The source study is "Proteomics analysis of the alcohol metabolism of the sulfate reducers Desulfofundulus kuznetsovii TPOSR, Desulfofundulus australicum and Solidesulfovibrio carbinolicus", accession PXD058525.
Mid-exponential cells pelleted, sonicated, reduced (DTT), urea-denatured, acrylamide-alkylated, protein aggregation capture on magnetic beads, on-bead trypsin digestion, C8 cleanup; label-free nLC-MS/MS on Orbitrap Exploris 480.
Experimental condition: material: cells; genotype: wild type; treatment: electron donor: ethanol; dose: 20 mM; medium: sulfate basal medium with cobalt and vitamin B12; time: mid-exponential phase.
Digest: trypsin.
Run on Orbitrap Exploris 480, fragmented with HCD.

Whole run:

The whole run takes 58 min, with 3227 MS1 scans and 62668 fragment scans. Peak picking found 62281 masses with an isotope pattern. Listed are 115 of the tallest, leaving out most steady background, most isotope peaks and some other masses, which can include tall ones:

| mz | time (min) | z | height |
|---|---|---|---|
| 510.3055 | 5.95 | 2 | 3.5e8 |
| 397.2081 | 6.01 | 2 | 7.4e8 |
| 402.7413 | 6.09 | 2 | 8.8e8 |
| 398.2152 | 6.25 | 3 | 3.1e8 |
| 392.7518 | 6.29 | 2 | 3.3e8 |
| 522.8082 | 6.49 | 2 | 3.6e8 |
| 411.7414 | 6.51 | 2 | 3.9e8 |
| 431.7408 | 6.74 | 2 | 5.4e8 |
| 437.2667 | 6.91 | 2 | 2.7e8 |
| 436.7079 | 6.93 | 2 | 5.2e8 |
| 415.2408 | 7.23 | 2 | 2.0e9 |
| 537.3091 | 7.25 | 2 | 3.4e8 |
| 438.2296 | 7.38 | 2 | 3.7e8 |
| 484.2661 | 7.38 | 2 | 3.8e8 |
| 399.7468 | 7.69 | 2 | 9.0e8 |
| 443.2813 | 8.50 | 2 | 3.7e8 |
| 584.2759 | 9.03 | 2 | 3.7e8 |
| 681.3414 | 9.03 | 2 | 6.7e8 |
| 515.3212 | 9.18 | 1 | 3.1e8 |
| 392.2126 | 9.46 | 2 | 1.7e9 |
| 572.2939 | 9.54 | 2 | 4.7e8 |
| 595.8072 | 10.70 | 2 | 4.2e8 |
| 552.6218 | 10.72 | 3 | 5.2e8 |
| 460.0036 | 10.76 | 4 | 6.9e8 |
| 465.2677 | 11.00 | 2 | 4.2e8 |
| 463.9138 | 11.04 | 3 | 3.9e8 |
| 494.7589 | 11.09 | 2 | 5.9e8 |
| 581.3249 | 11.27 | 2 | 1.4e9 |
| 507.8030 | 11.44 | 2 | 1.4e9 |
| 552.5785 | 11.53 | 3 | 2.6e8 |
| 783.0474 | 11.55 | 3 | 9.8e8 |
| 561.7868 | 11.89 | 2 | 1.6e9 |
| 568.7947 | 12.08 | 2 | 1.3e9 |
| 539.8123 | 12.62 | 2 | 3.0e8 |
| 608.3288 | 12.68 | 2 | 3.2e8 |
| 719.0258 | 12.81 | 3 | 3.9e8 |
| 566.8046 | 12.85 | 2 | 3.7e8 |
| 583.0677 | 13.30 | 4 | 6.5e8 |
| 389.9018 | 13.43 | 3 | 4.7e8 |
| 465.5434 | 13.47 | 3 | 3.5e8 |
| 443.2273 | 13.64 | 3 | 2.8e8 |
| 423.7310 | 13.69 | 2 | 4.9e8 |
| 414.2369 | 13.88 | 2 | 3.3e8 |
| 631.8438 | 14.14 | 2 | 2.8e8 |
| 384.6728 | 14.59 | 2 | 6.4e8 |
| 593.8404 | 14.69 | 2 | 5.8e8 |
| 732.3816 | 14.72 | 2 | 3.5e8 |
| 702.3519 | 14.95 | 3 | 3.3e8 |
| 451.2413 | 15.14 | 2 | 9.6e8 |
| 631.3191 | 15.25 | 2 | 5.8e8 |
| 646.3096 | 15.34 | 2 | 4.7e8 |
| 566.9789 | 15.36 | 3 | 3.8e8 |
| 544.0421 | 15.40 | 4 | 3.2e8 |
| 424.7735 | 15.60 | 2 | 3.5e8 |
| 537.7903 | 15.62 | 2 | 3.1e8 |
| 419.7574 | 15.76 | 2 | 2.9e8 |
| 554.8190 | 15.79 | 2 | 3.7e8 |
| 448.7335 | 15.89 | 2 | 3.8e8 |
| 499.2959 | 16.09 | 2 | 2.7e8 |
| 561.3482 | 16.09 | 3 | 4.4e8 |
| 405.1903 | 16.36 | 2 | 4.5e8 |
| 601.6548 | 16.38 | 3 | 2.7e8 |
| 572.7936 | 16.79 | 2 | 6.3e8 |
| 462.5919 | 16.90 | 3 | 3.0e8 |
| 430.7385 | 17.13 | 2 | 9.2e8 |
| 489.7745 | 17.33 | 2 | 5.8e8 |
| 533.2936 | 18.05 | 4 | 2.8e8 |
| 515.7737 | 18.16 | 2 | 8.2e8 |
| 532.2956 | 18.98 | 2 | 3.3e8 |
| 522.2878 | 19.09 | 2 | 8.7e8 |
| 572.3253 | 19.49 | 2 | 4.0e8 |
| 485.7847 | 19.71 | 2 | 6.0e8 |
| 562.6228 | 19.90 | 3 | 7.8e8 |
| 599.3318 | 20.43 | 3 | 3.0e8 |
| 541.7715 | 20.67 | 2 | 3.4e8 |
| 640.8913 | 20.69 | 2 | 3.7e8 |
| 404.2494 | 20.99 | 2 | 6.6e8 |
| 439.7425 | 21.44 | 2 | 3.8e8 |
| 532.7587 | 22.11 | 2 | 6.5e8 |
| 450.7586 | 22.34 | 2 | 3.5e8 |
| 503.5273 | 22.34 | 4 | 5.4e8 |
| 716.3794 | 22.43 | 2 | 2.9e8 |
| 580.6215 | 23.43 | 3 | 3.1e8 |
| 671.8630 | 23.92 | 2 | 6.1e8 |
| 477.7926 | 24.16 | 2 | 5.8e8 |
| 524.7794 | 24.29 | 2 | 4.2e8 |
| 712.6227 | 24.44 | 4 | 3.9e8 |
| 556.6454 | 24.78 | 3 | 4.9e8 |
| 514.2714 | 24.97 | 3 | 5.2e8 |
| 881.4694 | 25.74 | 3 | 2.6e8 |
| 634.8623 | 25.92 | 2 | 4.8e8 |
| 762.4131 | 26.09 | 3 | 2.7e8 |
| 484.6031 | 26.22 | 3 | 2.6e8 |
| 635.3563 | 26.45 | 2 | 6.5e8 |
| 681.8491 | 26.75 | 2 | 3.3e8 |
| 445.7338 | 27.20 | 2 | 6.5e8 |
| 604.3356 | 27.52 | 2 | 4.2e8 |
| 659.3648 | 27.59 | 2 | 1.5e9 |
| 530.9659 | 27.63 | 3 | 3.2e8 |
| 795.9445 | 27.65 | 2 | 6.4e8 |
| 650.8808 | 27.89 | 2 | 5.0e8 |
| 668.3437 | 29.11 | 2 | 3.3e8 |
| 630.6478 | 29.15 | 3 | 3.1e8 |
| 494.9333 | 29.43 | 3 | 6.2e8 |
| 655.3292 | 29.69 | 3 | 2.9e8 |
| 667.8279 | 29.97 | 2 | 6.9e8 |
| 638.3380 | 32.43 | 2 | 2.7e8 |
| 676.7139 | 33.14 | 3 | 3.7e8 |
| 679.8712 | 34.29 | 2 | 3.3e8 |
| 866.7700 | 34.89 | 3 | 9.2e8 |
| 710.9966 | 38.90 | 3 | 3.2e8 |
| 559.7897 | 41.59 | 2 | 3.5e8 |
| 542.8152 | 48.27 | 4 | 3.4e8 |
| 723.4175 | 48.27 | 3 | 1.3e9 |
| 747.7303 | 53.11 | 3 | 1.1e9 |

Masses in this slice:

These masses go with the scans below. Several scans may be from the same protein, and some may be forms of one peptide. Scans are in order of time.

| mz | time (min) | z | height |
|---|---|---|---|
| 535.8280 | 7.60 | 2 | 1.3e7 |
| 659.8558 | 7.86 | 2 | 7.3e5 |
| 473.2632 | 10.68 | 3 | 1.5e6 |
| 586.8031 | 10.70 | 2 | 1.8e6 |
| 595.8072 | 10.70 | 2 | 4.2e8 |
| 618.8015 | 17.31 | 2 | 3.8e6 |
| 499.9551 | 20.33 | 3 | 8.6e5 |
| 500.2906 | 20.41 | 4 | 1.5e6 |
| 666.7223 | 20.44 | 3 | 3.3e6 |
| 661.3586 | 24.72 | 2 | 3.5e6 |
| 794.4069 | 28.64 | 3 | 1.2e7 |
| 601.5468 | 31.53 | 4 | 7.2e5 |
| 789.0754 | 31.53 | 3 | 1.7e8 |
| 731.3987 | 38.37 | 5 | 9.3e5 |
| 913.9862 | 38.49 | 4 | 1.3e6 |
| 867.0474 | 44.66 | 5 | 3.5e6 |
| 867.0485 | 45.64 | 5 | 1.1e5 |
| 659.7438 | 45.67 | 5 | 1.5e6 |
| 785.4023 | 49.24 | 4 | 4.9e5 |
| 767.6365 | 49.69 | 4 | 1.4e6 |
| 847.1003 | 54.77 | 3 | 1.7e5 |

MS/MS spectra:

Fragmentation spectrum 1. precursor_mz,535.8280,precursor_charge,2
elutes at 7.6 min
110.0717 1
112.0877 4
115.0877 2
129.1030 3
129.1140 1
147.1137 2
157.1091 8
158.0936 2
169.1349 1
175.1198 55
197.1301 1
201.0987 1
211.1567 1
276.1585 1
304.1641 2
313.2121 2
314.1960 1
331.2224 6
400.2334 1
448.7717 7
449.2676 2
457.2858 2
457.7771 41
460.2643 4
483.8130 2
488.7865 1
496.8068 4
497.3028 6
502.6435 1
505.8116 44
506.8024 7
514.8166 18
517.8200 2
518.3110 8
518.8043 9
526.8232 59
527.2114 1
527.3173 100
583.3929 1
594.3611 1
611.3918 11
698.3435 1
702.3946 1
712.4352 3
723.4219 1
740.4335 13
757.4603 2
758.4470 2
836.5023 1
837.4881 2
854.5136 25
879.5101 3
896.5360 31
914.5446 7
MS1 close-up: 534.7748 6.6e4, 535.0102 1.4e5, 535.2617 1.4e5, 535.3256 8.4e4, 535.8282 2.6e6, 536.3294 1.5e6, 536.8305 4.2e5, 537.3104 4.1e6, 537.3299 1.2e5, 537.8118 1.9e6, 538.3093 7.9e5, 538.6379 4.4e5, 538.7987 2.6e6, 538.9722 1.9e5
Suggested sequence: RVLLEERR
P(correct): 98%
Competing matches: -
From: Small ribosomal subunit protein bS1 (C3Y92_01540, A0A4P6HG13, Solidesulfovibrio carbinolicus)
Peak assignments: 527.3173 p-NH3++ | 526.8232 p-H2O++ | 175.1198 y1 | 457.7771 y7++ | 896.5360 b7 | 740.4335 b6 | 611.3918 b5 | 157.1091 y1-H2O | 914.5446 y7 | 448.7717 b7++ | 331.2224 y2 | 460.2643 y3 | 112.0877 immonium R-NH3 | 879.5101 b7-NH3 | 712.4352 a6 | 449.2676 y7-NH3++ | 313.2121 y2-H2O | 158.0936 y1-NH3 | 583.3929 a5 | 594.3611 b5-NH3 | 702.3946 y5 | 129.1140 a1 | 314.1960 y2-NH3

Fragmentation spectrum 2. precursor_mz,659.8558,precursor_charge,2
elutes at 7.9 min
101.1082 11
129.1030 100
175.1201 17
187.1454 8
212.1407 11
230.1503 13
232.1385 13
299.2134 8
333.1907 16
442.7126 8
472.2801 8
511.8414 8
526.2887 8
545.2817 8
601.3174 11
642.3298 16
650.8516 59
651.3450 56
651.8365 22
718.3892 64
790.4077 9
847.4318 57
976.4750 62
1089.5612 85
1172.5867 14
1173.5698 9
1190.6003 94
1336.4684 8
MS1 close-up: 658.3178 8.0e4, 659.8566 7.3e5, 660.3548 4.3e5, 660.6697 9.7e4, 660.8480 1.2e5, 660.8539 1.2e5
Suggested sequence: KTLEEGQTVTGR
P(correct): 99%
Competing matches: -
From: Small ribosomal subunit protein bS1 (C3Y92_01540, A0A4P6HG13, Solidesulfovibrio carbinolicus)
Peak assignments: 1190.6003 y11 | 1089.5612 y10 | 718.3892 y7 | 976.4750 y9 | 650.8516 p-H2O++ | 847.4318 y8 | 651.3450 p-NH3++ | 175.1201 y1 | 333.1907 y3 | 1172.5867 y11-H2O | 232.1385 y2 | 230.1503 b2 | 601.3174 b5 | 101.1082 a1 | 212.1407 b2-H2O | 1173.5698 y11-NH3 | 545.2817 y10++ | 472.2801 b4

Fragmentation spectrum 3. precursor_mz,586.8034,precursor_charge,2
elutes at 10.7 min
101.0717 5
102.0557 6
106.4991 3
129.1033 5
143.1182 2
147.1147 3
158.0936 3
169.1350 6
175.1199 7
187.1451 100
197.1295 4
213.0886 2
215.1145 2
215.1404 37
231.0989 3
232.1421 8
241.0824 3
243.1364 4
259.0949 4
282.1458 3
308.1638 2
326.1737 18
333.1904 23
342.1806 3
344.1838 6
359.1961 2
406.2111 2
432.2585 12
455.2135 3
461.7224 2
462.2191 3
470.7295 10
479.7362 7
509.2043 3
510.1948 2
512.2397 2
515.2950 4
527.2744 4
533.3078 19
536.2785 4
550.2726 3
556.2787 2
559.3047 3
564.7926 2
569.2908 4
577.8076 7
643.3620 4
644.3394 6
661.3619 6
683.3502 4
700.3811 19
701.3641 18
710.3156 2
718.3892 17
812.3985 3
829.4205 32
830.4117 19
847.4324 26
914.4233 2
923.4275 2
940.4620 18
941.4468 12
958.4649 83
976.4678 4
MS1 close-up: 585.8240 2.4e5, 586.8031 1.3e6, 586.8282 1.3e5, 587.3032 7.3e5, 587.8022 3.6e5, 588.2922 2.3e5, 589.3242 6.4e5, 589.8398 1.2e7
Relative to scan 2, the neutral mass is about 146.10 Da lighter. The peaks in common include scan 2's y1, y2, y3, y7 and y8. Moved by the same mass: that scan's b4 to 326.1737 (b3 here), b5 to 455.2135 (b4 here).
Suggested sequence: TLE[-18.0106]EGQTVTGR
P(correct): 75%
Competing matches: TLEE[-18.0106]GQTVTGR [15%]
The peaks do not settle the modification site.
From: Small ribosomal subunit protein bS1 (C3Y92_01540, A0A4P6HG13, Solidesulfovibrio carbinolicus)
Peak assignments (best match): 187.1451 a2 | 958.4649 y9 | 215.1404 b2 | 829.4205 y8-H2O | 847.4324 y8 | 333.1904 y3 | 700.3811 y7-H2O | 830.4117 y8-NH3 | 533.3078 y5 | 701.3641 y7-NH3 | 940.4620 y9-H2O | 326.1737 b3 | 718.3892 y7 | 432.2585 y4 | 470.7295 y9-H2O++ | 232.1421 y2 | 479.7362 y9++ | 175.1199 y1 | 661.3619 y6 | 102.0557 immonium E | 644.3394 y6-NH3 | 101.0717 immonium Q | 643.3620 y6-H2O | 197.1295 b2-H2O | 527.2744 y10-H2O++ | 515.2950 y5-H2O | 536.2785 y10++ | 158.0936 y1-NH3 | 241.0824 E[-18.0106]E internal | 455.2135 b4 | 512.2397 b5 | 215.1145 y2-NH3 | 213.0886 E[-18.0106]E-CO internal | 359.1961 TVTG internal | 308.1638 b3-H2O

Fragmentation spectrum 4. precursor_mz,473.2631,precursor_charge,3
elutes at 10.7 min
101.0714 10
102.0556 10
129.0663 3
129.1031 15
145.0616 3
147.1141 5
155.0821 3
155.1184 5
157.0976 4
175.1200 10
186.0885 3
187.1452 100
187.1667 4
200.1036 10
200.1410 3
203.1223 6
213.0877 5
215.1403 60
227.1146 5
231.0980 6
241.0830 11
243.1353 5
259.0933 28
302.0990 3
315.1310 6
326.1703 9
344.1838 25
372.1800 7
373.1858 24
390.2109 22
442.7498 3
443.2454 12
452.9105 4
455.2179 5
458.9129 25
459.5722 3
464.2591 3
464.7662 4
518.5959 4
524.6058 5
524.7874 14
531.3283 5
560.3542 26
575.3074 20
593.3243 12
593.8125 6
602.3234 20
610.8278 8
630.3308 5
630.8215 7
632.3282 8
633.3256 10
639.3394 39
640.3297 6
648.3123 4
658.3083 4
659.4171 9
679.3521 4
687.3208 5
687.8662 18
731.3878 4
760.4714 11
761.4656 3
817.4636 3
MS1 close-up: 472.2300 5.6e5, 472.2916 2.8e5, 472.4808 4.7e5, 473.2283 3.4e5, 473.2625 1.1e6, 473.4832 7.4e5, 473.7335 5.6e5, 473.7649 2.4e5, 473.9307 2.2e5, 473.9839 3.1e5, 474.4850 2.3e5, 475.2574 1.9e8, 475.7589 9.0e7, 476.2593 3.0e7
Suggested sequence: TLEEGQTVTGRVK
P(correct): 99%
Competing matches: -
From: Small ribosomal subunit protein bS1 (C3Y92_01540, A0A4P6HG13, Solidesulfovibrio carbinolicus)
Peak assignments: 187.1452 a2 | 215.1403 b2 | 259.0933 EE internal | 560.3542 y5 | 344.1838 b3 | 602.3234 y11++ | 129.1031 y1-H2O | 593.3243 y11-H2O++ | 241.0830 EE-H2O internal | 760.4714 y7 | 101.0714 immonium Q | 102.0556 immonium E | 326.1703 b3-H2O | 659.4171 y6 | 372.1800 LEE internal | 231.0980 EE-CO internal | 593.8125 y11-NH3++ | 315.1310 EGQ internal | 455.2179 b4-H2O | 243.1353 LE internal | 147.1141 y1 | 464.7662 y9-NH3++ | 658.3083 b6 | 186.0885 GQ internal

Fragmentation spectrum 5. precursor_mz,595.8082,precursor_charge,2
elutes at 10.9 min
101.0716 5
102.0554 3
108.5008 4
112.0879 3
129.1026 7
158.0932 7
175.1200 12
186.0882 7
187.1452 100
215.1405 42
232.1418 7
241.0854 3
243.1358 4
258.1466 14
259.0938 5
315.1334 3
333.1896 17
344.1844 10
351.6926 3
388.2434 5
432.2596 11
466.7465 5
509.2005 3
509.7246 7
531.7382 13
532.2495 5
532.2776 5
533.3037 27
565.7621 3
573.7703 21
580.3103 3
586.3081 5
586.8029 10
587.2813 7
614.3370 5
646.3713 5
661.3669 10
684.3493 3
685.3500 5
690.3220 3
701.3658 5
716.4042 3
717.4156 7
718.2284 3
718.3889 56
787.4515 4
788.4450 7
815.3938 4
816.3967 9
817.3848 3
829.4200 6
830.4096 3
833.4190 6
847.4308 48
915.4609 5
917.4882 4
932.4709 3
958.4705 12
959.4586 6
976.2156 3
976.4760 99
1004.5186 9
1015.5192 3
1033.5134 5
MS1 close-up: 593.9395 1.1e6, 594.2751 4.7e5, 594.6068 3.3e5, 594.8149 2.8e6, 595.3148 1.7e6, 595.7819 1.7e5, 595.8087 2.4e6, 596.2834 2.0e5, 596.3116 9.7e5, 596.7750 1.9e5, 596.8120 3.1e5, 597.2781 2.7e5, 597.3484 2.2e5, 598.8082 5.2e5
Against scan 2, this peptide measures about 128.10 Da lighter. Shared peaks include scan 2's y1, y2, y3, y7, y8 and y9. Shifted by that mass: scan 2's b4 to 344.1844 (b3 here).
Suggested sequence: TLEEGQTVTGR
P(correct): 99%
Competing matches: -
From: Small ribosomal subunit protein bS1 (C3Y92_01540, A0A4P6HG13, Solidesulfovibrio carbinolicus)
Peak assignments: 187.1452 a2 | 976.4760 y9 | 718.3889 y7 | 847.4308 y8 | 215.1405 b2 | 533.3037 y5 | 333.1896 y3 | 258.1466 VTG internal | 958.4705 y9-H2O | 175.1200 y1 | 432.2596 y4 | 586.8029 p-H2O++ | 661.3669 y6 | 344.1844 b3 | 186.0882 GQ internal | 158.0932 y1-NH3 | 232.1418 y2 | 829.4200 y8-H2O | 701.3658 y7-NH3 | 259.0938 EE internal | 101.0716 immonium Q | 243.1358 LE internal | 241.0854 EE-H2O internal | 830.4096 y8-NH3 | 102.0554 immonium E | 112.0879 immonium R-NH3 | 315.1334 EGQ internal

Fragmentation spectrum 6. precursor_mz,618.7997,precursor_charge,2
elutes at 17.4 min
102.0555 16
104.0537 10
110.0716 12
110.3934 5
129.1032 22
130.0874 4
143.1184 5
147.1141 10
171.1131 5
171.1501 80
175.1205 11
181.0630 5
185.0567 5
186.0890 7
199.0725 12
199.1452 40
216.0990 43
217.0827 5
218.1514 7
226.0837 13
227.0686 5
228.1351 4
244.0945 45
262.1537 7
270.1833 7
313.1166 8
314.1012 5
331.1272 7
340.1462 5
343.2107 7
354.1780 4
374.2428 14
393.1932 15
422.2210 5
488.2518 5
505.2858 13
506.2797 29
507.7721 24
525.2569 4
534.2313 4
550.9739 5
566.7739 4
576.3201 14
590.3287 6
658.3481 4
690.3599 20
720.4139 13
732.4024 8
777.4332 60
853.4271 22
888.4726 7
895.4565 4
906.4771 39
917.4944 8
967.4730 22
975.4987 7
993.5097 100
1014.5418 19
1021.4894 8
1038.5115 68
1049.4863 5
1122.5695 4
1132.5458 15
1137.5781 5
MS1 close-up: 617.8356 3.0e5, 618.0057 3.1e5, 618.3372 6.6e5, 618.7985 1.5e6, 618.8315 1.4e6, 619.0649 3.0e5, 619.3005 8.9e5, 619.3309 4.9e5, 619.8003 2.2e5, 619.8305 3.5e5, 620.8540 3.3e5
Suggested sequence: NESEGTIIMSR
P(correct): 99%
Competing matches: -
From: Small ribosomal subunit protein bS1 (C3Y92_01540, A0A4P6HG13, Solidesulfovibrio carbinolicus)
Peak assignments: 993.5097 y9 | 777.4332 y7 | 244.0945 b2 | 216.0990 a2 | 906.4771 y8 | 506.2797 y4 | 102.0555 immonium E | 393.1932 y3 | 720.4139 y6 | 226.0837 b2-H2O | 199.0725 ES-H2O internal | 175.1205 y1 | 104.0537 immonium M | 313.1166 b3-H2O | 331.1272 b3 | 975.4987 y9-H2O | 888.4726 y8-H2O | 262.1537 y2 | 488.2518 y9-H2O++ | 217.0827 ES internal | 314.1012 b3-NH3 | 227.0686 b2-NH3
Looks chimeric with: VVANYNAMGVAK (2+), giving 147.1141 y1 | 199.1452 b2 | 218.1514 y2 | 270.1833 b3 | 374.2428 y4 | 505.2858 y5 | 576.3201 y6 | 853.4271 y8 | 967.4730 y9 | 1038.5115 y10 | 1137.5781 y11

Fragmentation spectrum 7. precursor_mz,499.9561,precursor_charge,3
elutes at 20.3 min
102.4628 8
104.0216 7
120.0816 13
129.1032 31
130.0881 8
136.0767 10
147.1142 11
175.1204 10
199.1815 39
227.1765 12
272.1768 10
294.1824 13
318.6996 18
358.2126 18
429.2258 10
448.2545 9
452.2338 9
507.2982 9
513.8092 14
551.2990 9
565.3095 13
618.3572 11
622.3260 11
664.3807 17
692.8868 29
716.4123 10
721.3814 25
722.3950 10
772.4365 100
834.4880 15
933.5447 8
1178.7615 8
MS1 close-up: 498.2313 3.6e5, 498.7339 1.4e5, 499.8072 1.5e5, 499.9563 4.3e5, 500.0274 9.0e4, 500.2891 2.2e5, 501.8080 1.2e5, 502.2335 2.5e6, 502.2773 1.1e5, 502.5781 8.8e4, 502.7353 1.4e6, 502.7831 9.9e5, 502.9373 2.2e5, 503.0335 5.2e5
Suggested sequence: IGKEHVLVDVNFK
P(correct): 99%
Competing matches: -
From: Small ribosomal subunit protein bS1 (C3Y92_01540, A0A4P6HG13, Solidesulfovibrio carbinolicus)
Peak assignments: 129.1032 y1-H2O | 692.8868 y12++ | 721.3814 y6 | 664.3807 b6 | 834.4880 y7 | 294.1824 y2 | 120.0816 immonium F | 565.3095 b5 | 622.3260 y5 | 147.1142 y1 | 507.2982 y4 | 130.0881 y1-NH3 | 933.5447 y8

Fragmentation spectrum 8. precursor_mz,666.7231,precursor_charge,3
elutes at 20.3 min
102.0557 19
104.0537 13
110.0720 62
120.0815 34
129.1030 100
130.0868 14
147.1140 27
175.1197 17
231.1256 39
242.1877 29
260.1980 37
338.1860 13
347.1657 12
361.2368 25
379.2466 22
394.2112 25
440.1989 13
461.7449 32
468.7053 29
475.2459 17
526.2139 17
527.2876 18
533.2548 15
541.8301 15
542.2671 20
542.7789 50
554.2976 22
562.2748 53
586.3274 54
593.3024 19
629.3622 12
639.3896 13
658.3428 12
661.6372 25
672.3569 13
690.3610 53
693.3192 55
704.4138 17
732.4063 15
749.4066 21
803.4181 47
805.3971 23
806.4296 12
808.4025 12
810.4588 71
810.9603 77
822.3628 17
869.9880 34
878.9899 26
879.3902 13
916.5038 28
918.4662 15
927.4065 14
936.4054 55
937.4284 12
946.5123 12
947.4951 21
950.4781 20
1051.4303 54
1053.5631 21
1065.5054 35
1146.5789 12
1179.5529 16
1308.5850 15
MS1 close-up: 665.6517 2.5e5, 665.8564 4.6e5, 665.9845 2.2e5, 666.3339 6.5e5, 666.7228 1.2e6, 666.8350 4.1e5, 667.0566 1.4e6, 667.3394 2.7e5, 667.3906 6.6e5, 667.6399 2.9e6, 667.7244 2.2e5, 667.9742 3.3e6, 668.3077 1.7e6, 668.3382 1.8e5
Suggested sequence: IKHPKELVHLGDELELK
P(correct): 90%
Competing matches: -
From: Small ribosomal subunit protein bS1 (C3Y92_01540, A0A4P6HG13, Solidesulfovibrio carbinolicus)
Peak assignments: 129.1030 y1-H2O | 810.9603 y14++ isotope | 810.4588 y14++ | 110.0720 immonium H | 586.3274 y15+++ | 803.4181 y7 | 260.1980 y2 | 869.9880 b15++ | 242.1877 b2 | 916.5038 y8 | 147.1140 y1 | 878.9899 y15++ | 361.2368 b3-H2O | 379.2466 b3 | 1053.5631 y9 | 102.0557 immonium E | 527.2876 y9++ | 704.4138 PKELVH internal | 541.8301 b9++ | 130.0868 y1-NH3
Looks chimeric with: FGIRESPYDGGEMSHYR (3+), giving 175.1197 y1 | 338.1860 y2 | 475.2459 y3 | 562.2748 y4 | 690.3610 b6 | 693.3192 y5 | 822.3628 y6 | 936.4054 y8 | 950.4781 b8 | 1051.4303 y9 | 1065.5054 b9 | 1179.5529 b11 | 1308.5850 b12

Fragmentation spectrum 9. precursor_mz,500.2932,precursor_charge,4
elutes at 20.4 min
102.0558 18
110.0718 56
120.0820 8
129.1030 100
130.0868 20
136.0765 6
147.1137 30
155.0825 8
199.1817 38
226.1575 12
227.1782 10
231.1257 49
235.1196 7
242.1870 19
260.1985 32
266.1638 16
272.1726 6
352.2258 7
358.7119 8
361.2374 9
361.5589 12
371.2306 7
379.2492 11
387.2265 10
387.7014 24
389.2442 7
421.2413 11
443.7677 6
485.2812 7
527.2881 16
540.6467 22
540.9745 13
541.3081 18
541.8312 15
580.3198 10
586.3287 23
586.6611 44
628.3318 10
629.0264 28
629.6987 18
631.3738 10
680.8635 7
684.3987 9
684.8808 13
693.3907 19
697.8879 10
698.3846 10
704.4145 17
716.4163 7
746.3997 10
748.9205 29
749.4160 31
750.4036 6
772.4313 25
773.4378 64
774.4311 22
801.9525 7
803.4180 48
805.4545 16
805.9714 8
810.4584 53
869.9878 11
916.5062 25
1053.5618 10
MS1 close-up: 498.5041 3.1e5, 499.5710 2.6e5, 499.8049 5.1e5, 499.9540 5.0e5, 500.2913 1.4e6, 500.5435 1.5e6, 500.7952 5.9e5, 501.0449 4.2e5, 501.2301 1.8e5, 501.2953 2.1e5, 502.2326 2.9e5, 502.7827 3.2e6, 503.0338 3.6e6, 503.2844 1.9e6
Same neutral mass as scan 8, at another charge and at about the same time. Recurring here: that scan's y1, y2, y7, y8, y9, y9++, y14++ and y15+++.
Suggested sequence: IKHPKELVHLGDELELK
P(correct): 99%
Competing matches: -
From: Small ribosomal subunit protein bS1 (C3Y92_01540, A0A4P6HG13, Solidesulfovibrio carbinolicus)
Peak assignments: 129.1030 y1-H2O | 110.0718 immonium H | 810.4584 y14++ | 803.4180 y7 | 586.6611 y15+++ isotope | 260.1985 y2 | 749.4160 b13++ isotope | 147.1137 y1 | 748.9205 b13++ | 629.0264 y16+++ | 916.5062 y8 | 586.3287 y15+++ | 540.6467 y14+++ | 130.0868 y1-NH3 | 242.1870 b2 | 102.0558 immonium E | 704.4145 PKELVH internal | 527.2881 y9++ | 266.1638 KH internal | 805.4545 b14++ | 541.8312 b9++ | 361.5589 b9+++ | 226.1575 PK internal | 869.9878 b15++ | 379.2492 b3 | 1053.5618 y9 | 698.3846 y12++ isotope | 697.8879 y12++ | 580.3198 b15+++ | 631.3738 y5 | 746.3997 y6 | 684.3987 b12++ | 361.2374 b3-H2O | 358.7119 b6-NH3++ | 235.1196 HP internal | 716.4163 b6-NH3 | 801.9525 y14-NH3++ | 389.2442 y3 | 371.2306 y3-H2O

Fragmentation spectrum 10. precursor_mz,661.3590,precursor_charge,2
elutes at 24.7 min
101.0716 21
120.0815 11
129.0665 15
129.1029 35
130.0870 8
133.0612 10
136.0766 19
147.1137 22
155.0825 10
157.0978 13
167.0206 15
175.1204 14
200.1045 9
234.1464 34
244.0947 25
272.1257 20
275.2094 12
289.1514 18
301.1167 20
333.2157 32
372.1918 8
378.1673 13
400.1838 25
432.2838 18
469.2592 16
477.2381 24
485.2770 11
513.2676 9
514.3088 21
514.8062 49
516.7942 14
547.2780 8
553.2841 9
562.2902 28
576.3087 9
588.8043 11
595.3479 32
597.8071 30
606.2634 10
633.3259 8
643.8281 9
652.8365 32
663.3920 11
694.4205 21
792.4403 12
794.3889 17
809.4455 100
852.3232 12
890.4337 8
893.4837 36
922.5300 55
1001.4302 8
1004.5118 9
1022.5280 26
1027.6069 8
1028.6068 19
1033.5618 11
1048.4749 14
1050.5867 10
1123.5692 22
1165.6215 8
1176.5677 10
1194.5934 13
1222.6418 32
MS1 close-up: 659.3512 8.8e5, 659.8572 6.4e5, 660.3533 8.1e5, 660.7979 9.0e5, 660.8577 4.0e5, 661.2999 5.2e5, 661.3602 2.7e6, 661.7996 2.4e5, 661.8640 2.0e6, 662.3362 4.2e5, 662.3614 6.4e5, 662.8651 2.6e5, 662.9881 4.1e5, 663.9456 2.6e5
Suggested sequence: VGDQIDVYVVSK
P(correct): 99%
Competing matches: -
From: Small ribosomal subunit protein bS1 (C3Y92_01540, A0A4P6HG13, Solidesulfovibrio carbinolicus)
Peak assignments: 809.4455 y7 | 922.5300 y8 | 129.1029 a2 | 234.1464 y2 | 1222.6418 y11 | 595.3479 y5 | 652.8365 p-NH3++ | 333.2157 y3 | 400.1838 b4 | 244.0947 DQ internal | 477.2381 DVYV internal | 147.1137 y1 | 694.4205 y6 | 101.0716 immonium Q | 301.1167 GDQ internal | 272.1257 b3 | 136.0766 immonium Y | 432.2838 y4 | 516.7942 y9-H2O++ | 157.0978 b2 | 378.1673 DVY internal | 1033.5618 y9-NH3 | 485.2770 a5 | 1050.5867 y9 | 513.2676 b5 | 1165.6215 y10 | 130.0870 y1-NH3 | 890.4337 b8 | 372.1918 a4

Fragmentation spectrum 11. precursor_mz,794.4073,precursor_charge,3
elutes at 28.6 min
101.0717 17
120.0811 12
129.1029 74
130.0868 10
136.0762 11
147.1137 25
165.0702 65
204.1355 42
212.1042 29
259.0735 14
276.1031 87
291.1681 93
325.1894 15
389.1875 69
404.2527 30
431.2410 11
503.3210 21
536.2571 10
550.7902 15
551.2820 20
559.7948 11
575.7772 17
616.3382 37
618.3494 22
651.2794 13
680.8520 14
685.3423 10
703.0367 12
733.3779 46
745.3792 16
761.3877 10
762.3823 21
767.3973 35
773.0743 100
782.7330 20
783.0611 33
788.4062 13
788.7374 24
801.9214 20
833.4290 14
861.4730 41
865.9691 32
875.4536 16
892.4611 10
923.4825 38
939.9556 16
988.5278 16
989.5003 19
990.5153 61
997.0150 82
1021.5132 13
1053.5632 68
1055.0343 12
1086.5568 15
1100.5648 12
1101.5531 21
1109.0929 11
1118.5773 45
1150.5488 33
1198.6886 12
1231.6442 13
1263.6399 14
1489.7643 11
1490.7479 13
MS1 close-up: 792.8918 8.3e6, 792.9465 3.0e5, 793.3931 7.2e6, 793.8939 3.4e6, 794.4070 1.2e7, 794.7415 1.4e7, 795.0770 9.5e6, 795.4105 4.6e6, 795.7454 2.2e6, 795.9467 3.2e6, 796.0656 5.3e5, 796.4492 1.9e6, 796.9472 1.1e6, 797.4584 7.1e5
Suggested sequence: M[+15.9949]QLFDKLEEIQEKDDVISGK
P(correct): 99%
Competing matches: -
From: Small ribosomal subunit protein bS1 (C3Y92_01540, A0A4P6HG13, Solidesulfovibrio carbinolicus)
Peak assignments: 773.0743 p-CH4SO+++ | 291.1681 y3 | 276.1031 b2 | 997.0150 y17++ | 129.1029 y1-H2O | 389.1875 b3 | 1053.5632 y18++ | 990.5153 y9 | 733.3779 y7 | 1118.5773 y10 | 204.1355 y2 | 861.4730 y8 | 923.4825 y16++ | 616.3382 y11++ | 1150.5488 b9 | 865.9691 y15++ | 404.2527 y4 | 212.1042 b2-CH4SO | 147.1137 y1 | 788.7374 p-NH3+++ | 618.3494 y6 | 503.3210 y5 | 1101.5531 y10-NH3 | 801.9214 y14++ | 551.2820 y10-NH3++ | 101.0717 immonium Q | 575.7772 b9++ | 939.9556 b15++ | 745.3792 y13++ | 325.1894 b3-CH4SO | 1086.5568 b9-CH4SO | 550.7902 y10-H2O++ | 680.8520 y12++ | 1263.6399 b10 | 259.0735 b2-NH3 | 1021.5132 b8 | 788.4062 p-H2O+++ | 651.2794 b5 | 1100.5648 y10-H2O | 120.0811 immonium F | 1489.7643 y13 | 559.7948 y10++ | 431.2410 y8++ | 130.0868 y1-NH3 | 892.4611 b7 | 536.2571 b4

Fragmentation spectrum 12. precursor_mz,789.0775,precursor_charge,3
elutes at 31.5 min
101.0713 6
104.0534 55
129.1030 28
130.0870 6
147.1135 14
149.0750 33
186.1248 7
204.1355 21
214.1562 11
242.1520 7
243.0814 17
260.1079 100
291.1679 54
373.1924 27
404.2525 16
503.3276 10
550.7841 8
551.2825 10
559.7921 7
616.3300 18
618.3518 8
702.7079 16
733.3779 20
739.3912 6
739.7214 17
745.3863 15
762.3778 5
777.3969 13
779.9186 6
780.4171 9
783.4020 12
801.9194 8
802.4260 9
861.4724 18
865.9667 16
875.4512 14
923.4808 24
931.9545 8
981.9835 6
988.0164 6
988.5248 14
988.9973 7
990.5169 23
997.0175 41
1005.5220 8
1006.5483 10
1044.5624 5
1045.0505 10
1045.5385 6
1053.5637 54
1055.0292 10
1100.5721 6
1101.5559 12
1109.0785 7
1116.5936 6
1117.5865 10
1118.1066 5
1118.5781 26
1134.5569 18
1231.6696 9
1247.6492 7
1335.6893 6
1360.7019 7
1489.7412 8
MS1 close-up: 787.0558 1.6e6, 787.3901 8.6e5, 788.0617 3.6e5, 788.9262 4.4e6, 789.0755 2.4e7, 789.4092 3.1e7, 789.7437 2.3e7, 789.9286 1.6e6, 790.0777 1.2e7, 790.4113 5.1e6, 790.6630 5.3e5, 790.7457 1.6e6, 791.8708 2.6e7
Compared with scan 11, this peptide measures about 15.99 Da lighter. Recurring here: that scan's y10++, y11++, y13, y14++, y15++, y16++, y17++ and y18++. Shifted by that mass: scan 11's b2 to 260.1079, b3 to 373.1924, b8 to 1005.5220, b9 to 1134.5569, b10 to 1247.6492.
Suggested sequence: MQLFDKLEEIQEKDDVISGK
P(correct): 99%
Competing matches: -
From: Small ribosomal subunit protein bS1 (C3Y92_01540, A0A4P6HG13, Solidesulfovibrio carbinolicus)
Peak assignments: 260.1079 b2 | 104.0534 immonium M | 1053.5637 y18++ | 291.1679 y3 | 997.0175 y17++ | 129.1030 y1-H2O | 373.1924 b3 | 1118.5781 y10 | 923.4808 y16++ | 990.5169 y9 | 204.1355 y2 | 733.3779 y7 | 616.3300 y11++ | 1134.5569 b9 | 861.4724 y8 | 243.0814 b2-NH3 | 404.2525 y4 | 865.9667 y15++ | 702.7079 y18+++ | 988.5248 y17-H2O++ isotope | 147.1135 y1 | 783.4020 p-NH3+++ | 1101.5559 y10-NH3 | 214.1562 QL-CO internal | 551.2825 y10-NH3++ | 1117.5865 y19++ | 1045.0505 y18-NH3++ | 802.4260 y14++ isotope | 1231.6696 y11 | 618.3518 y6 | 931.9545 b15++ | 1489.7412 y13 | 1005.5220 b8 | 801.9194 y14++ | 550.7841 y10-H2O++ | 242.1520 QL internal | 1247.6492 b10 | 1360.7019 y12 | 559.7921 y10++ | 1109.0785 y19-NH3++ | 186.1248 y2-H2O | 130.0870 y1-NH3 | 1100.5721 y10-H2O | 101.0713 immonium Q | 988.0164 y17-H2O++ | 1044.5624 y18-H2O++

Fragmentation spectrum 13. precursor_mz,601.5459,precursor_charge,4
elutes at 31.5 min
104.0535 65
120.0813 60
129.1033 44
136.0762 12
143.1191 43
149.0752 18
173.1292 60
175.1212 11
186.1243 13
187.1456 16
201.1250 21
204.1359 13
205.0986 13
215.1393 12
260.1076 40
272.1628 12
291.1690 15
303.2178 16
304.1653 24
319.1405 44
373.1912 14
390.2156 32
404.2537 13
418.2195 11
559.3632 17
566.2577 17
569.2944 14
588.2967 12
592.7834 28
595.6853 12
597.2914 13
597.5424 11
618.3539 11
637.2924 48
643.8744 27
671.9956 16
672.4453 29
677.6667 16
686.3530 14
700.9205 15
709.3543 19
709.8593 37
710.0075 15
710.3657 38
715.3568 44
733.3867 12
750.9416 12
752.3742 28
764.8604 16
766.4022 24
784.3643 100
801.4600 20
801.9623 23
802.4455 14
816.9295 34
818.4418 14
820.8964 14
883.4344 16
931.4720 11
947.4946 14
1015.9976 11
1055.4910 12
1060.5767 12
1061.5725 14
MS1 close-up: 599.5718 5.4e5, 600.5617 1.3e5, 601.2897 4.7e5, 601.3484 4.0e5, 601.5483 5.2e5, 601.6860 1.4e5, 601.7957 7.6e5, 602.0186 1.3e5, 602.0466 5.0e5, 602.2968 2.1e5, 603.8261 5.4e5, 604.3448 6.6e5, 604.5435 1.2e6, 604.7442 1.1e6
Suggested sequence: MQLFDKLEEIQEKDDVISGK and a calcium ion in place of two protons (+37.947 Da), position not fixed by the fragments
P(correct): 40%
Competing matches: none of these [60%]
From: Small ribosomal subunit protein bS1 (C3Y92_01540, A0A4P6HG13, Solidesulfovibrio carbinolicus), if the peptide is right
Peak assignments: 104.0535 immonium M | 120.0813 immonium F | 129.1033 y1-H2O | 715.3568 y18+++ | 260.1076 b2 | 677.6667 y17+++ | 291.1690 y3 | 373.1912 b3 | 820.8964 y14++ | 404.2537 y4 | 204.1359 y2 | 186.1243 y2-H2O | 597.2914 p-NH3++++ | 733.3867 y7 | 1015.9976 y17++ | 597.5424 p-NH3++++ isotope | 618.3539 y6

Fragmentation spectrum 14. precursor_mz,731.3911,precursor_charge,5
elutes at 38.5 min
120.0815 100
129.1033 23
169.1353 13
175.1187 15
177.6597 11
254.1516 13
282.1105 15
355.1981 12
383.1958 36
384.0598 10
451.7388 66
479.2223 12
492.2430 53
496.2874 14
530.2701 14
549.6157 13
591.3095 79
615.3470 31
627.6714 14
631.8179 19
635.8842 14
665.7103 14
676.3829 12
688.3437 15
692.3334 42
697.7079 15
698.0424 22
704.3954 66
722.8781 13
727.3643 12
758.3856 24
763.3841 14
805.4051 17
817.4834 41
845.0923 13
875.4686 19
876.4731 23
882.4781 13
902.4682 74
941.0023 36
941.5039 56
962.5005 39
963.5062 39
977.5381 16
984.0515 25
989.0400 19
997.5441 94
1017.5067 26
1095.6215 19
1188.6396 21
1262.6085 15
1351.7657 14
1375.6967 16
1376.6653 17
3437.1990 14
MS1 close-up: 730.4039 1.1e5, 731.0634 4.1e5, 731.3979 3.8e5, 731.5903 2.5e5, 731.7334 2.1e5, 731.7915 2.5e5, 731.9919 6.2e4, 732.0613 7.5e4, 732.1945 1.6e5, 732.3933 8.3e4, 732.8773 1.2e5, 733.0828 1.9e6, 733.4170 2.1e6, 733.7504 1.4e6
Suggested sequence: IGKEHVLVDVNFKSEGQIPVGEFLDPLGEMEVK
P(correct): 90%
Competing matches: -
From: Small ribosomal subunit protein bS1 (C3Y92_01540, A0A4P6HG13, Solidesulfovibrio carbinolicus)
Peak assignments: 120.0815 immonium F | 997.5441 b18++ | 902.4682 y8 | 451.7388 y8++ | 941.5039 b17++ isotope | 692.3334 y6 | 383.1958 PVGE internal | 941.0023 b17++ | 1017.5067 y9 | 129.1033 y1-H2O | 698.0424 b19+++ isotope | 1188.6396 b22++ | 989.0400 b18-NH3++ | 697.7079 b19+++ | 496.2874 b9++ | 627.6714 b17+++ | 254.1516 PVG internal | 676.3829 b12++
Looks chimeric with: VRDIYDLSPDSLLLVTTDR (3+), giving 175.1187 y1 | 492.2430 y4 | 591.3095 y5 | 704.3954 y6 | 817.4834 y7 | 875.4686 b7 | 962.5005 b8

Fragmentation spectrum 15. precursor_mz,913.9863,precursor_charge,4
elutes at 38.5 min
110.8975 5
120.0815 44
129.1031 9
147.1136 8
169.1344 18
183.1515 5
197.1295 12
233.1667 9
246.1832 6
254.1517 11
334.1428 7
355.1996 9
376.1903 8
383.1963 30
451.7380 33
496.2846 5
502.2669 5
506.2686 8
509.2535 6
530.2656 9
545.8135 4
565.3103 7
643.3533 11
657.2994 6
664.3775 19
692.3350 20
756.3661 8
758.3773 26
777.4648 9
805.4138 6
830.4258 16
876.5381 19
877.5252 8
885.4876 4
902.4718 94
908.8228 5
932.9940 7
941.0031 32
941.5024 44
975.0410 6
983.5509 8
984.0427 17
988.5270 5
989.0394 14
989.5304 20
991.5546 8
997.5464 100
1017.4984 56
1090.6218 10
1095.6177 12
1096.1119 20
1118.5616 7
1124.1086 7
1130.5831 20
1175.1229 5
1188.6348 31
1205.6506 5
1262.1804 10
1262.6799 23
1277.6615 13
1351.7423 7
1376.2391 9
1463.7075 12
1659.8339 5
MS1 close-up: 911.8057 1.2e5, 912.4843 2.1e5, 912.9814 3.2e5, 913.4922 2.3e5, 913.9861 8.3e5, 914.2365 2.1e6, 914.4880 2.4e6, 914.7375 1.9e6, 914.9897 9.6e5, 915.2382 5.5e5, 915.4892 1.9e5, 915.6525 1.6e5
Same neutral mass as scan 14, in a different charge state and at about the same time. Shared peaks include scan 14's b9++, b17++, b18++, b22++, y6, y8, y8++ and y9.
Suggested sequence: IGKEHVLVDVNFKSEGQIPVGEFLDPLGEMEVK
P(correct): 99%
Competing matches: -
From: Small ribosomal subunit protein bS1 (C3Y92_01540, A0A4P6HG13, Solidesulfovibrio carbinolicus)
Peak assignments: 997.5464 b18++ | 902.4718 y8 | 1017.4984 y9 | 120.0815 immonium F | 941.5024 b17++ isotope | 451.7380 y8++ | 941.0031 b17++ | 1188.6348 b22++ | 383.1963 PVGE internal | 1262.6799 b23++ isotope | 1130.5831 y10 | 1096.1119 b20++ isotope | 692.3350 y6 | 664.3775 b6 | 876.5381 b8 | 169.1344 PV-CO internal | 830.4258 y15++ | 989.0394 b18-NH3++ | 1277.6615 y11 | 1095.6177 b20++ | 197.1295 PV internal | 1463.7075 y13 | 254.1517 PVG internal | 643.3533 PVGEFL internal | 1262.1804 b23++ | 1090.6218 b10 | 129.1031 y1-H2O | 1376.2391 b25++ | 530.2656 PVGEF internal | 777.4648 b7 | 147.1136 y1 | 506.2686 y4 | 991.5546 b9 | 376.1903 FLD internal | 565.3103 b5 | 1351.7423 b12 | 334.1428 GEF internal | 1124.1086 b21++ | 246.1832 y2 | 509.2535 y9++ | 657.2994 PLGEME internal | 805.4138 y7 | 496.2846 b9++ | 1659.8339 y15 | 988.5270 b18-H2O++ | 545.8135 b10++

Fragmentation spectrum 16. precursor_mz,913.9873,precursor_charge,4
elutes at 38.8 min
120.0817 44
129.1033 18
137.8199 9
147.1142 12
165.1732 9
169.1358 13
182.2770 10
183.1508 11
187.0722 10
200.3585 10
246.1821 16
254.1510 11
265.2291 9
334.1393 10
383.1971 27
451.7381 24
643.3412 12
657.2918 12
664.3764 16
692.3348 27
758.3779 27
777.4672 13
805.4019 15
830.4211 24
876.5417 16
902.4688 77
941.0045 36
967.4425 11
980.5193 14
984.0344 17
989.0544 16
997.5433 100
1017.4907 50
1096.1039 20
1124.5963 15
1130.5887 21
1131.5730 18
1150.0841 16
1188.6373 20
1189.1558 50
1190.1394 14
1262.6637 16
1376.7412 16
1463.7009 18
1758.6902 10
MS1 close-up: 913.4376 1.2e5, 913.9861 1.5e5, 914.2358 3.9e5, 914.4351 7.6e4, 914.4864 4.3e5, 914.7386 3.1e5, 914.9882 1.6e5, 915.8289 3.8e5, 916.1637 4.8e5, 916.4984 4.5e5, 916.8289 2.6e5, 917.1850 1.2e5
Same neutral mass as scan 14, at another charge and at about the same time. Recurring here: that scan's b17++, b18++, b22++, y6, y8, y8++ and y9.
Suggested sequence: IGKEHVLVDVNFKSEGQIPVGEFLDPLGEMEVK
P(correct): 90%
Competing matches: -
From: Small ribosomal subunit protein bS1 (C3Y92_01540, A0A4P6HG13, Solidesulfovibrio carbinolicus)
Peak assignments: 997.5433 b18++ | 902.4688 y8 | 1017.4907 y9 | 120.0817 immonium F | 941.0045 b17++ | 383.1971 PVGE internal | 692.3348 y6 | 451.7381 y8++ | 830.4211 y15++ | 1130.5887 y10 | 1188.6373 b22++ | 129.1033 y1-H2O | 1463.7009 y13 | 664.3764 b6 | 876.5417 b8 | 246.1821 y2 | 805.4019 y7 | 777.4672 b7 | 657.2918 PLGEME internal | 147.1142 y1 | 254.1510 PVG internal | 187.0722 EG internal | 334.1393 GEF internal

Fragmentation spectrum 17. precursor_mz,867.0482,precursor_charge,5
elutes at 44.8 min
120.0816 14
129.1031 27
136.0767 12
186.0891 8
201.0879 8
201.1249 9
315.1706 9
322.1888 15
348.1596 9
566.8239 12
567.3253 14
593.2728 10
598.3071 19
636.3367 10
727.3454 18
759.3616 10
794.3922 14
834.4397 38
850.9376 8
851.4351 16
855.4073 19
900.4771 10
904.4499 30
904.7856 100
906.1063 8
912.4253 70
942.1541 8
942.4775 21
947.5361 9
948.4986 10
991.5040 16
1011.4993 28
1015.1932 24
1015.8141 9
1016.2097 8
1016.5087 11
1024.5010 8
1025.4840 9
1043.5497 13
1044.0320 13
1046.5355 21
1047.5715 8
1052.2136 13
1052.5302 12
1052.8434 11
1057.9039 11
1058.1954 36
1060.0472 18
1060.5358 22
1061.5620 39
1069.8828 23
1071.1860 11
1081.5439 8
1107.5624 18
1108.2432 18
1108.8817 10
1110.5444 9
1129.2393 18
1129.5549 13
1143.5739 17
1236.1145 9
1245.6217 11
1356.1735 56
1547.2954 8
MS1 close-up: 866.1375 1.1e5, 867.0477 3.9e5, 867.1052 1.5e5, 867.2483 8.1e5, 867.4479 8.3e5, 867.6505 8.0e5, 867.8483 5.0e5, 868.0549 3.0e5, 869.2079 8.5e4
Suggested sequence: IKGGYTVDLGGVEAFLPGSHVDLRPVPDMDALVGQEFEFR
P(correct): 90%
Competing matches: -
From: Small ribosomal subunit protein bS1 (C3Y92_01540, A0A4P6HG13, Solidesulfovibrio carbinolicus)
Peak assignments: 912.4253 y7 | 1356.1735 y24++ | 1061.5620 b11 | 834.4397 b8 | 904.4499 y24+++ | 1011.4993 y8 | 1069.8828 b31+++ | 598.3071 y4 | 855.4073 y6 | 727.3454 y5 | 1107.5624 b32+++ | 1060.0472 y18++ | 991.5040 b20-NH3++ | 322.1888 y2 | 120.0816 immonium F | 1043.5497 b11-H2O | 136.0767 immonium Y | 636.3367 b13-H2O++ | 593.2728 PGSHVD internal | 201.1249 TV internal | 348.1596 EAF internal | 947.5361 b9 | 186.0891 GQ internal | 201.0879 EA internal | 942.1541 y25+++ | 850.9376 b17-NH3++

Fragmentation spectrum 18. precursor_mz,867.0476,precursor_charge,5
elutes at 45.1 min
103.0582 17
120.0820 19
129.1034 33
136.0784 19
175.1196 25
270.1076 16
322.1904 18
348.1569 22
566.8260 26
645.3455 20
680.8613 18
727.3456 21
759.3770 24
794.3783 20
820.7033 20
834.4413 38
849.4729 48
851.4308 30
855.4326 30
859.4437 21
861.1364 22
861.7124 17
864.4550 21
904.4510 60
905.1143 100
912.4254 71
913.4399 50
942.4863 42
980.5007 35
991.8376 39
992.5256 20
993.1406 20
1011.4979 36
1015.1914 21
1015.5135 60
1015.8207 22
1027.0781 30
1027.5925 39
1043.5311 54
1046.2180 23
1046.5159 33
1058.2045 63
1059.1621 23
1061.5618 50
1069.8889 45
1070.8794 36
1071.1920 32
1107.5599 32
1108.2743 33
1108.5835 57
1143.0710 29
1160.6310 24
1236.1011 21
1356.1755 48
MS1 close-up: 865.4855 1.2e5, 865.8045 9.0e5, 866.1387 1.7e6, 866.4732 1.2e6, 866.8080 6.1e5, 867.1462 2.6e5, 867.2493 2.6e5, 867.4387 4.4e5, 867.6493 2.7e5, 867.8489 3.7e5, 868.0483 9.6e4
Same precursor as scan 17 and at about the same time. Shared peaks include scan 17's b31+++, b32+++, y2, y5, y7, y8, y24++ and y24+++.
Suggested sequence: IKGGYTVDLGGVEAFLPGSHVDLRPVPDMDALVGQEFEFR
P(correct): 90%
Competing matches: -
From: Small ribosomal subunit protein bS1 (C3Y92_01540, A0A4P6HG13, Solidesulfovibrio carbinolicus)
Peak assignments: 912.4254 y7 | 904.4510 y24+++ | 1061.5618 b11 | 1356.1755 y24++ | 1069.8889 b31+++ | 834.4413 b8 | 1011.4979 y8 | 1107.5599 b32+++ | 175.1196 y1 | 1160.6310 b12 | 1046.2180 b30+++ | 348.1569 EAF internal | 727.3456 y5 | 645.3455 b13++ | 136.0784 immonium Y | 120.0820 immonium F | 680.8613 b14++ | 322.1904 y2

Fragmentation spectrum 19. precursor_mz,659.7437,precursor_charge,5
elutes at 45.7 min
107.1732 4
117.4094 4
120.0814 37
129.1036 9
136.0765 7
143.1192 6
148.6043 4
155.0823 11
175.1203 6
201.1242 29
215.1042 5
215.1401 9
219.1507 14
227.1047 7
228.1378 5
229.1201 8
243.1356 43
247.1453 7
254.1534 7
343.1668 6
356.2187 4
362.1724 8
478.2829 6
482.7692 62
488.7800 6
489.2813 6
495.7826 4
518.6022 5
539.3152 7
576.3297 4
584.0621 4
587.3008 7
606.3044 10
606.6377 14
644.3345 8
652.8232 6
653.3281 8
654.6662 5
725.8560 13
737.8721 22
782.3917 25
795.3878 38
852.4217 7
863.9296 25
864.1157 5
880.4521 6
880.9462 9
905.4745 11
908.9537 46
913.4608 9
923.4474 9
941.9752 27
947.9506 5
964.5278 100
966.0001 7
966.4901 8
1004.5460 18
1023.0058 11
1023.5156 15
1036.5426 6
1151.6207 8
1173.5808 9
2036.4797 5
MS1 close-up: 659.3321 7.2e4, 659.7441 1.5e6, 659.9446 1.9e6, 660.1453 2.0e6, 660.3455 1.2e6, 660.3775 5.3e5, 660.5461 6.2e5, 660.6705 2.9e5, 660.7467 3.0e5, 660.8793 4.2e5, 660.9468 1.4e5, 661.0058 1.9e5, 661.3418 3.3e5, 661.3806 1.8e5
Suggested sequence: VKNITEYGVFVDLGGLDGLMHITDMSWKR
P(correct): 99%
Competing matches: -
From: Small ribosomal subunit protein bS1 (C3Y92_01540, A0A4P6HG13, Solidesulfovibrio carbinolicus)
Peak assignments: 908.9537 y16++ | 795.3878 y13++ | 120.0814 immonium F | 737.8721 y12++ | 1004.5460 b9 | 1023.5156 y18++ isotope | 219.1507 b4-H2O++ | 606.6377 y16+++ isotope | 1023.0058 y18++ | 905.4745 b8 | 606.3044 y16+++ | 923.4474 y7 | 1173.5808 y9 | 880.9462 y15++ isotope | 362.1724 FVD internal | 1151.6207 b10 | 653.3281 y10++ isotope | 136.0765 immonium Y | 539.3152 b5-NH3 | 587.3008 y9++ | 1036.5426 y8 | 175.1203 y1 | 880.4521 y15++ | 343.1668 DLGG internal | 652.8232 y10++ | 228.1378 LGG internal | 576.3297 y4

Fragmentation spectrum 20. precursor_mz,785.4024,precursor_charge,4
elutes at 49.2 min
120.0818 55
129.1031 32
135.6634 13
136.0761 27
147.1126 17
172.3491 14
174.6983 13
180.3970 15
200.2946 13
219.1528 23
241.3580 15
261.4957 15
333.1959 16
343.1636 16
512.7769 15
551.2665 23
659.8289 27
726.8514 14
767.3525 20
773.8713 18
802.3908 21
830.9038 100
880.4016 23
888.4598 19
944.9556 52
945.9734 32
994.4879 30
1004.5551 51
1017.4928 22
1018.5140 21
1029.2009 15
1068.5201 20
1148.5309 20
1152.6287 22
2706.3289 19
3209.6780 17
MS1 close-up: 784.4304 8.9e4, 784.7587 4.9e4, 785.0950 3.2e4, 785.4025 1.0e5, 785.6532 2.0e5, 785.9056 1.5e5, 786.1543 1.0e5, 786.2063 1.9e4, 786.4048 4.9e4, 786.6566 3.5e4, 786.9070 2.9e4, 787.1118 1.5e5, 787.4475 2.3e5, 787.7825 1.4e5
Relative to scan 19, this peptide measures about 156.10 Da lighter. The peaks in common include scan 19's b9. Shifted by that mass, divided by the ion's charge: that scan's y7 to 767.3525 (y6 here), y9 to 1017.4928 (y8 here), y12++ to 659.8289 (y11++ here), y15++ to 802.3908 (y14++ here), y16++ to 830.9038 (y15++ here).
Suggested sequence: VKNITEYGVFVDLGGLDGLMHITDMSWK
P(correct): 90%
Competing matches: -
From: Small ribosomal subunit protein bS1 (C3Y92_01540, A0A4P6HG13, Solidesulfovibrio carbinolicus)
Peak assignments: 830.9038 y15++ | 120.0818 immonium F | 944.9556 y17++ | 1004.5551 b9 | 129.1031 y1-H2O | 994.4879 y18++ | 659.8289 y11++ | 136.0761 immonium Y | 219.1528 b4-H2O++ | 551.2665 y4 | 1017.4928 y8 | 802.3908 y14++ | 767.3525 y6 | 1148.5309 y9 | 888.4598 b8-NH3 | 773.8713 y13++ | 147.1126 y1 | 343.1636 DLGG internal | 333.1959 y2

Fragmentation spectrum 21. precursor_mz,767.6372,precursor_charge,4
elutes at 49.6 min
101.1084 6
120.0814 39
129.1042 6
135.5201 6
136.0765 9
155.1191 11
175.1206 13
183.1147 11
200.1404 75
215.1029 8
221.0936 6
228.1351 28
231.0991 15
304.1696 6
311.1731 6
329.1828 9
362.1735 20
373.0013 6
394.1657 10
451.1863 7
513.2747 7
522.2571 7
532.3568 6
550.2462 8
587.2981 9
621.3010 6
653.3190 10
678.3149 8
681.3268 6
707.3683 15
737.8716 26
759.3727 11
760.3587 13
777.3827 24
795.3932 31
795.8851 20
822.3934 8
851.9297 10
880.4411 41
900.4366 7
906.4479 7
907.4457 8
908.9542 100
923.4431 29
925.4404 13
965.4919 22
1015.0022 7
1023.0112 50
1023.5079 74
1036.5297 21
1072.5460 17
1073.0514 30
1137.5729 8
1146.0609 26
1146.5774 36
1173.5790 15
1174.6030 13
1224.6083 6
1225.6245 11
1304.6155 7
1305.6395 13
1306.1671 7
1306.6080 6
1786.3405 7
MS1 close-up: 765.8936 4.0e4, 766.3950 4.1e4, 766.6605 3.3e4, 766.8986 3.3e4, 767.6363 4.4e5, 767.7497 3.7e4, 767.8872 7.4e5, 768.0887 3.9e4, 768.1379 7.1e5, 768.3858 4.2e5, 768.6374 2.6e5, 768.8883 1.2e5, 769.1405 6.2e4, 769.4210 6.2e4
Against scan 19, this peptide measures about 227.16 Da lighter. Shared peaks include scan 19's y8, y9, y9++, y12++, y13++, y15++, y16++ and y18++. Moved by the same mass: that scan's b8 to 678.3149 (b6 here), b9 to 777.3827 (b7 here).
Suggested sequence: NITEYGVFVDLGGLDGLMHITDMSWKR
P(correct): 99%
Competing matches: -
From: Small ribosomal subunit protein bS1 (C3Y92_01540, A0A4P6HG13, Solidesulfovibrio carbinolicus)
Peak assignments: 908.9542 y16++ | 200.1404 a2 | 1023.5079 b9 | 1023.0112 y18++ | 880.4411 y15++ | 120.0814 immonium F | 795.3932 y13++ | 1073.0514 b20++ | 923.4431 y7 | 228.1351 b2 | 737.8716 y12++ | 1146.0609 y20++ | 777.3827 b7 | 965.4919 y17++ | 1036.5297 y8 | 362.1735 FVD internal | 1072.5460 y19++ | 1173.5790 y9 | 231.0991 TE internal | 707.3683 y5 | 175.1206 y1 | 760.3587 b7-NH3 | 1305.6395 y23++ | 759.3727 b7-H2O | 394.1657 TEY internal | 851.9297 y14++ | 136.0765 immonium Y | 329.1828 b3 | 587.2981 y9++ | 822.3934 y6 | 678.3149 b6 | 215.1029 VD internal | 907.4457 b8-H2O isotope | 1137.5729 y20-NH3++ | 1304.6155 y10 | 906.4479 b8-H2O | 900.4366 y16-NH3++ | 451.1863 TEYG internal | 304.1696 GVF internal | 101.1084 immonium K | 311.1731 b3-H2O | 221.0936 YG internal

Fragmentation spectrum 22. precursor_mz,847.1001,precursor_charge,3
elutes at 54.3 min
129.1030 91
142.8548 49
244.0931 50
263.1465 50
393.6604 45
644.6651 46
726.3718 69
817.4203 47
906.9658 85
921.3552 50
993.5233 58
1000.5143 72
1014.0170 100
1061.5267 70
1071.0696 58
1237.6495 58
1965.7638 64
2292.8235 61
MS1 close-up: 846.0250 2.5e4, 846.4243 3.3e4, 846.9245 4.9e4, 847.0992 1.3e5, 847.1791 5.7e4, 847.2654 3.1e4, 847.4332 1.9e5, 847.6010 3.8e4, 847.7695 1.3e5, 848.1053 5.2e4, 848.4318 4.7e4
Suggested sequence: VGDQIDVYVVSKNESEGTIIMSR
P(correct): 60%
Competing matches: none of these [40%]
From: Small ribosomal subunit protein bS1 (C3Y92_01540, A0A4P6HG13, Solidesulfovibrio carbinolicus), if the peptide is right
Peak assignments: 1014.0170 y18++ | 129.1030 a2 | 906.9658 y16++ | 1061.5267 y19-H2O++ | 726.3718 y13++ | 244.0931 DQ internal | 817.4203 b15++

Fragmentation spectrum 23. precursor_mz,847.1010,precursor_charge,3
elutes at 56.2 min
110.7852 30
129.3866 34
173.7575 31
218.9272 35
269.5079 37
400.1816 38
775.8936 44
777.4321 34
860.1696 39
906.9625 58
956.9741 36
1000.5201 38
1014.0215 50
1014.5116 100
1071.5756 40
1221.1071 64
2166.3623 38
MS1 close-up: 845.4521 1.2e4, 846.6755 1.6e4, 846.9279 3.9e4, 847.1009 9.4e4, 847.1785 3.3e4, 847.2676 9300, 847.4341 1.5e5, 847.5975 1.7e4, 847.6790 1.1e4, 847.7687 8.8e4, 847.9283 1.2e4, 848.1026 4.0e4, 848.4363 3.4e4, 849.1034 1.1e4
Suggested sequence: VGDQIDVYVVSKNESEGTIIMSR
P(correct): 60%
Competing matches: none of these [40%]
From: Small ribosomal subunit protein bS1 (C3Y92_01540, A0A4P6HG13, Solidesulfovibrio carbinolicus), if the peptide is right
Peak assignments: 906.9625 y16++ | 1014.0215 y18++ | 775.8936 y14++ | 400.1816 b4 | 777.4321 y7

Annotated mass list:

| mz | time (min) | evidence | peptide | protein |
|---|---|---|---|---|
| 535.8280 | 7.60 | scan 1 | RVLLEERR | Small ribosomal subunit protein bS1 (A0A4P6HG13) |
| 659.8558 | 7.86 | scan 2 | KTLEEGQTVTGR | Small ribosomal subunit protein bS1 (A0A4P6HG13) |
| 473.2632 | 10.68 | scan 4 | TLEEGQTVTGRVK | Small ribosomal subunit protein bS1 (A0A4P6HG13) |
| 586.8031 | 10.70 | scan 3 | TLE[-18.0106]EGQTVTGR (site uncertain) | Small ribosomal subunit protein bS1 (A0A4P6HG13) |
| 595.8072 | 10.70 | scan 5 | TLEEGQTVTGR | Small ribosomal subunit protein bS1 (A0A4P6HG13) |
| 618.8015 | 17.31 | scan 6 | NESEGTIIMSR | Small ribosomal subunit protein bS1 (A0A4P6HG13) |
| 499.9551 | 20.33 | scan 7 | IGKEHVLVDVNFK | Small ribosomal subunit protein bS1 (A0A4P6HG13) |
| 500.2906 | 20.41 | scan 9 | IKHPKELVHLGDELELK | Small ribosomal subunit protein bS1 (A0A4P6HG13) |
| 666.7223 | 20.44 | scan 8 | IKHPKELVHLGDELELK | Small ribosomal subunit protein bS1 (A0A4P6HG13) |
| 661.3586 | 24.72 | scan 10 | VGDQIDVYVVSK | Small ribosomal subunit protein bS1 (A0A4P6HG13) |
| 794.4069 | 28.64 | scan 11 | M[+15.9949]QLFDKLEEIQEKDDVISGK | Small ribosomal subunit protein bS1 (A0A4P6HG13) |
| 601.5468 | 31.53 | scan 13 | MQLFDKLEEIQEKDDVISGK, carrying a calcium ion in place of two protons (+37.947 Da) at an undetermined site (only a guess) | Small ribosomal subunit protein bS1 (A0A4P6HG13), if the peptide is right |
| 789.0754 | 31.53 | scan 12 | MQLFDKLEEIQEKDDVISGK | Small ribosomal subunit protein bS1 (A0A4P6HG13) |
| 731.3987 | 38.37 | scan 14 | IGKEHVLVDVNFKSEGQIPVGEFLDPLGEMEVK | Small ribosomal subunit protein bS1 (A0A4P6HG13) |
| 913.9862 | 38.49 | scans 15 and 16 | IGKEHVLVDVNFKSEGQIPVGEFLDPLGEMEVK | Small ribosomal subunit protein bS1 (A0A4P6HG13) |
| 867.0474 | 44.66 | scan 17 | IKGGYTVDLGGVEAFLPGSHVDLRPVPDMDALVGQEFEFR | Small ribosomal subunit protein bS1 (A0A4P6HG13) |
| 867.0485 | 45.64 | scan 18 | IKGGYTVDLGGVEAFLPGSHVDLRPVPDMDALVGQEFEFR | Small ribosomal subunit protein bS1 (A0A4P6HG13) |
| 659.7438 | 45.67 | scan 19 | VKNITEYGVFVDLGGLDGLMHITDMSWKR | Small ribosomal subunit protein bS1 (A0A4P6HG13) |
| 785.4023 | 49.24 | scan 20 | VKNITEYGVFVDLGGLDGLMHITDMSWK | Small ribosomal subunit protein bS1 (A0A4P6HG13) |
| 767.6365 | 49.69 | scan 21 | NITEYGVFVDLGGLDGLMHITDMSWKR | Small ribosomal subunit protein bS1 (A0A4P6HG13) |
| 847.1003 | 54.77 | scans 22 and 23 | VGDQIDVYVVSKNESEGTIIMSR (uncertain) | Small ribosomal subunit protein bS1 (A0A4P6HG13), if the peptide is right |

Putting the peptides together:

- Scans 1, 2, 3, 4, 5, 6, 7, 8, 9, 10, 11, 12, 14, 15, 16, 17, 18, 19, 20 and 21: 14 peptides of Small ribosomal subunit protein bS1 (C3Y92_01540, A0A4P6HG13, Solidesulfovibrio carbinolicus). These scans cover residues 47-102, 108-127, 132-171, 187-194 and 203-260 of its 576 residues. Scans 13, 22 and 23 may belong here too.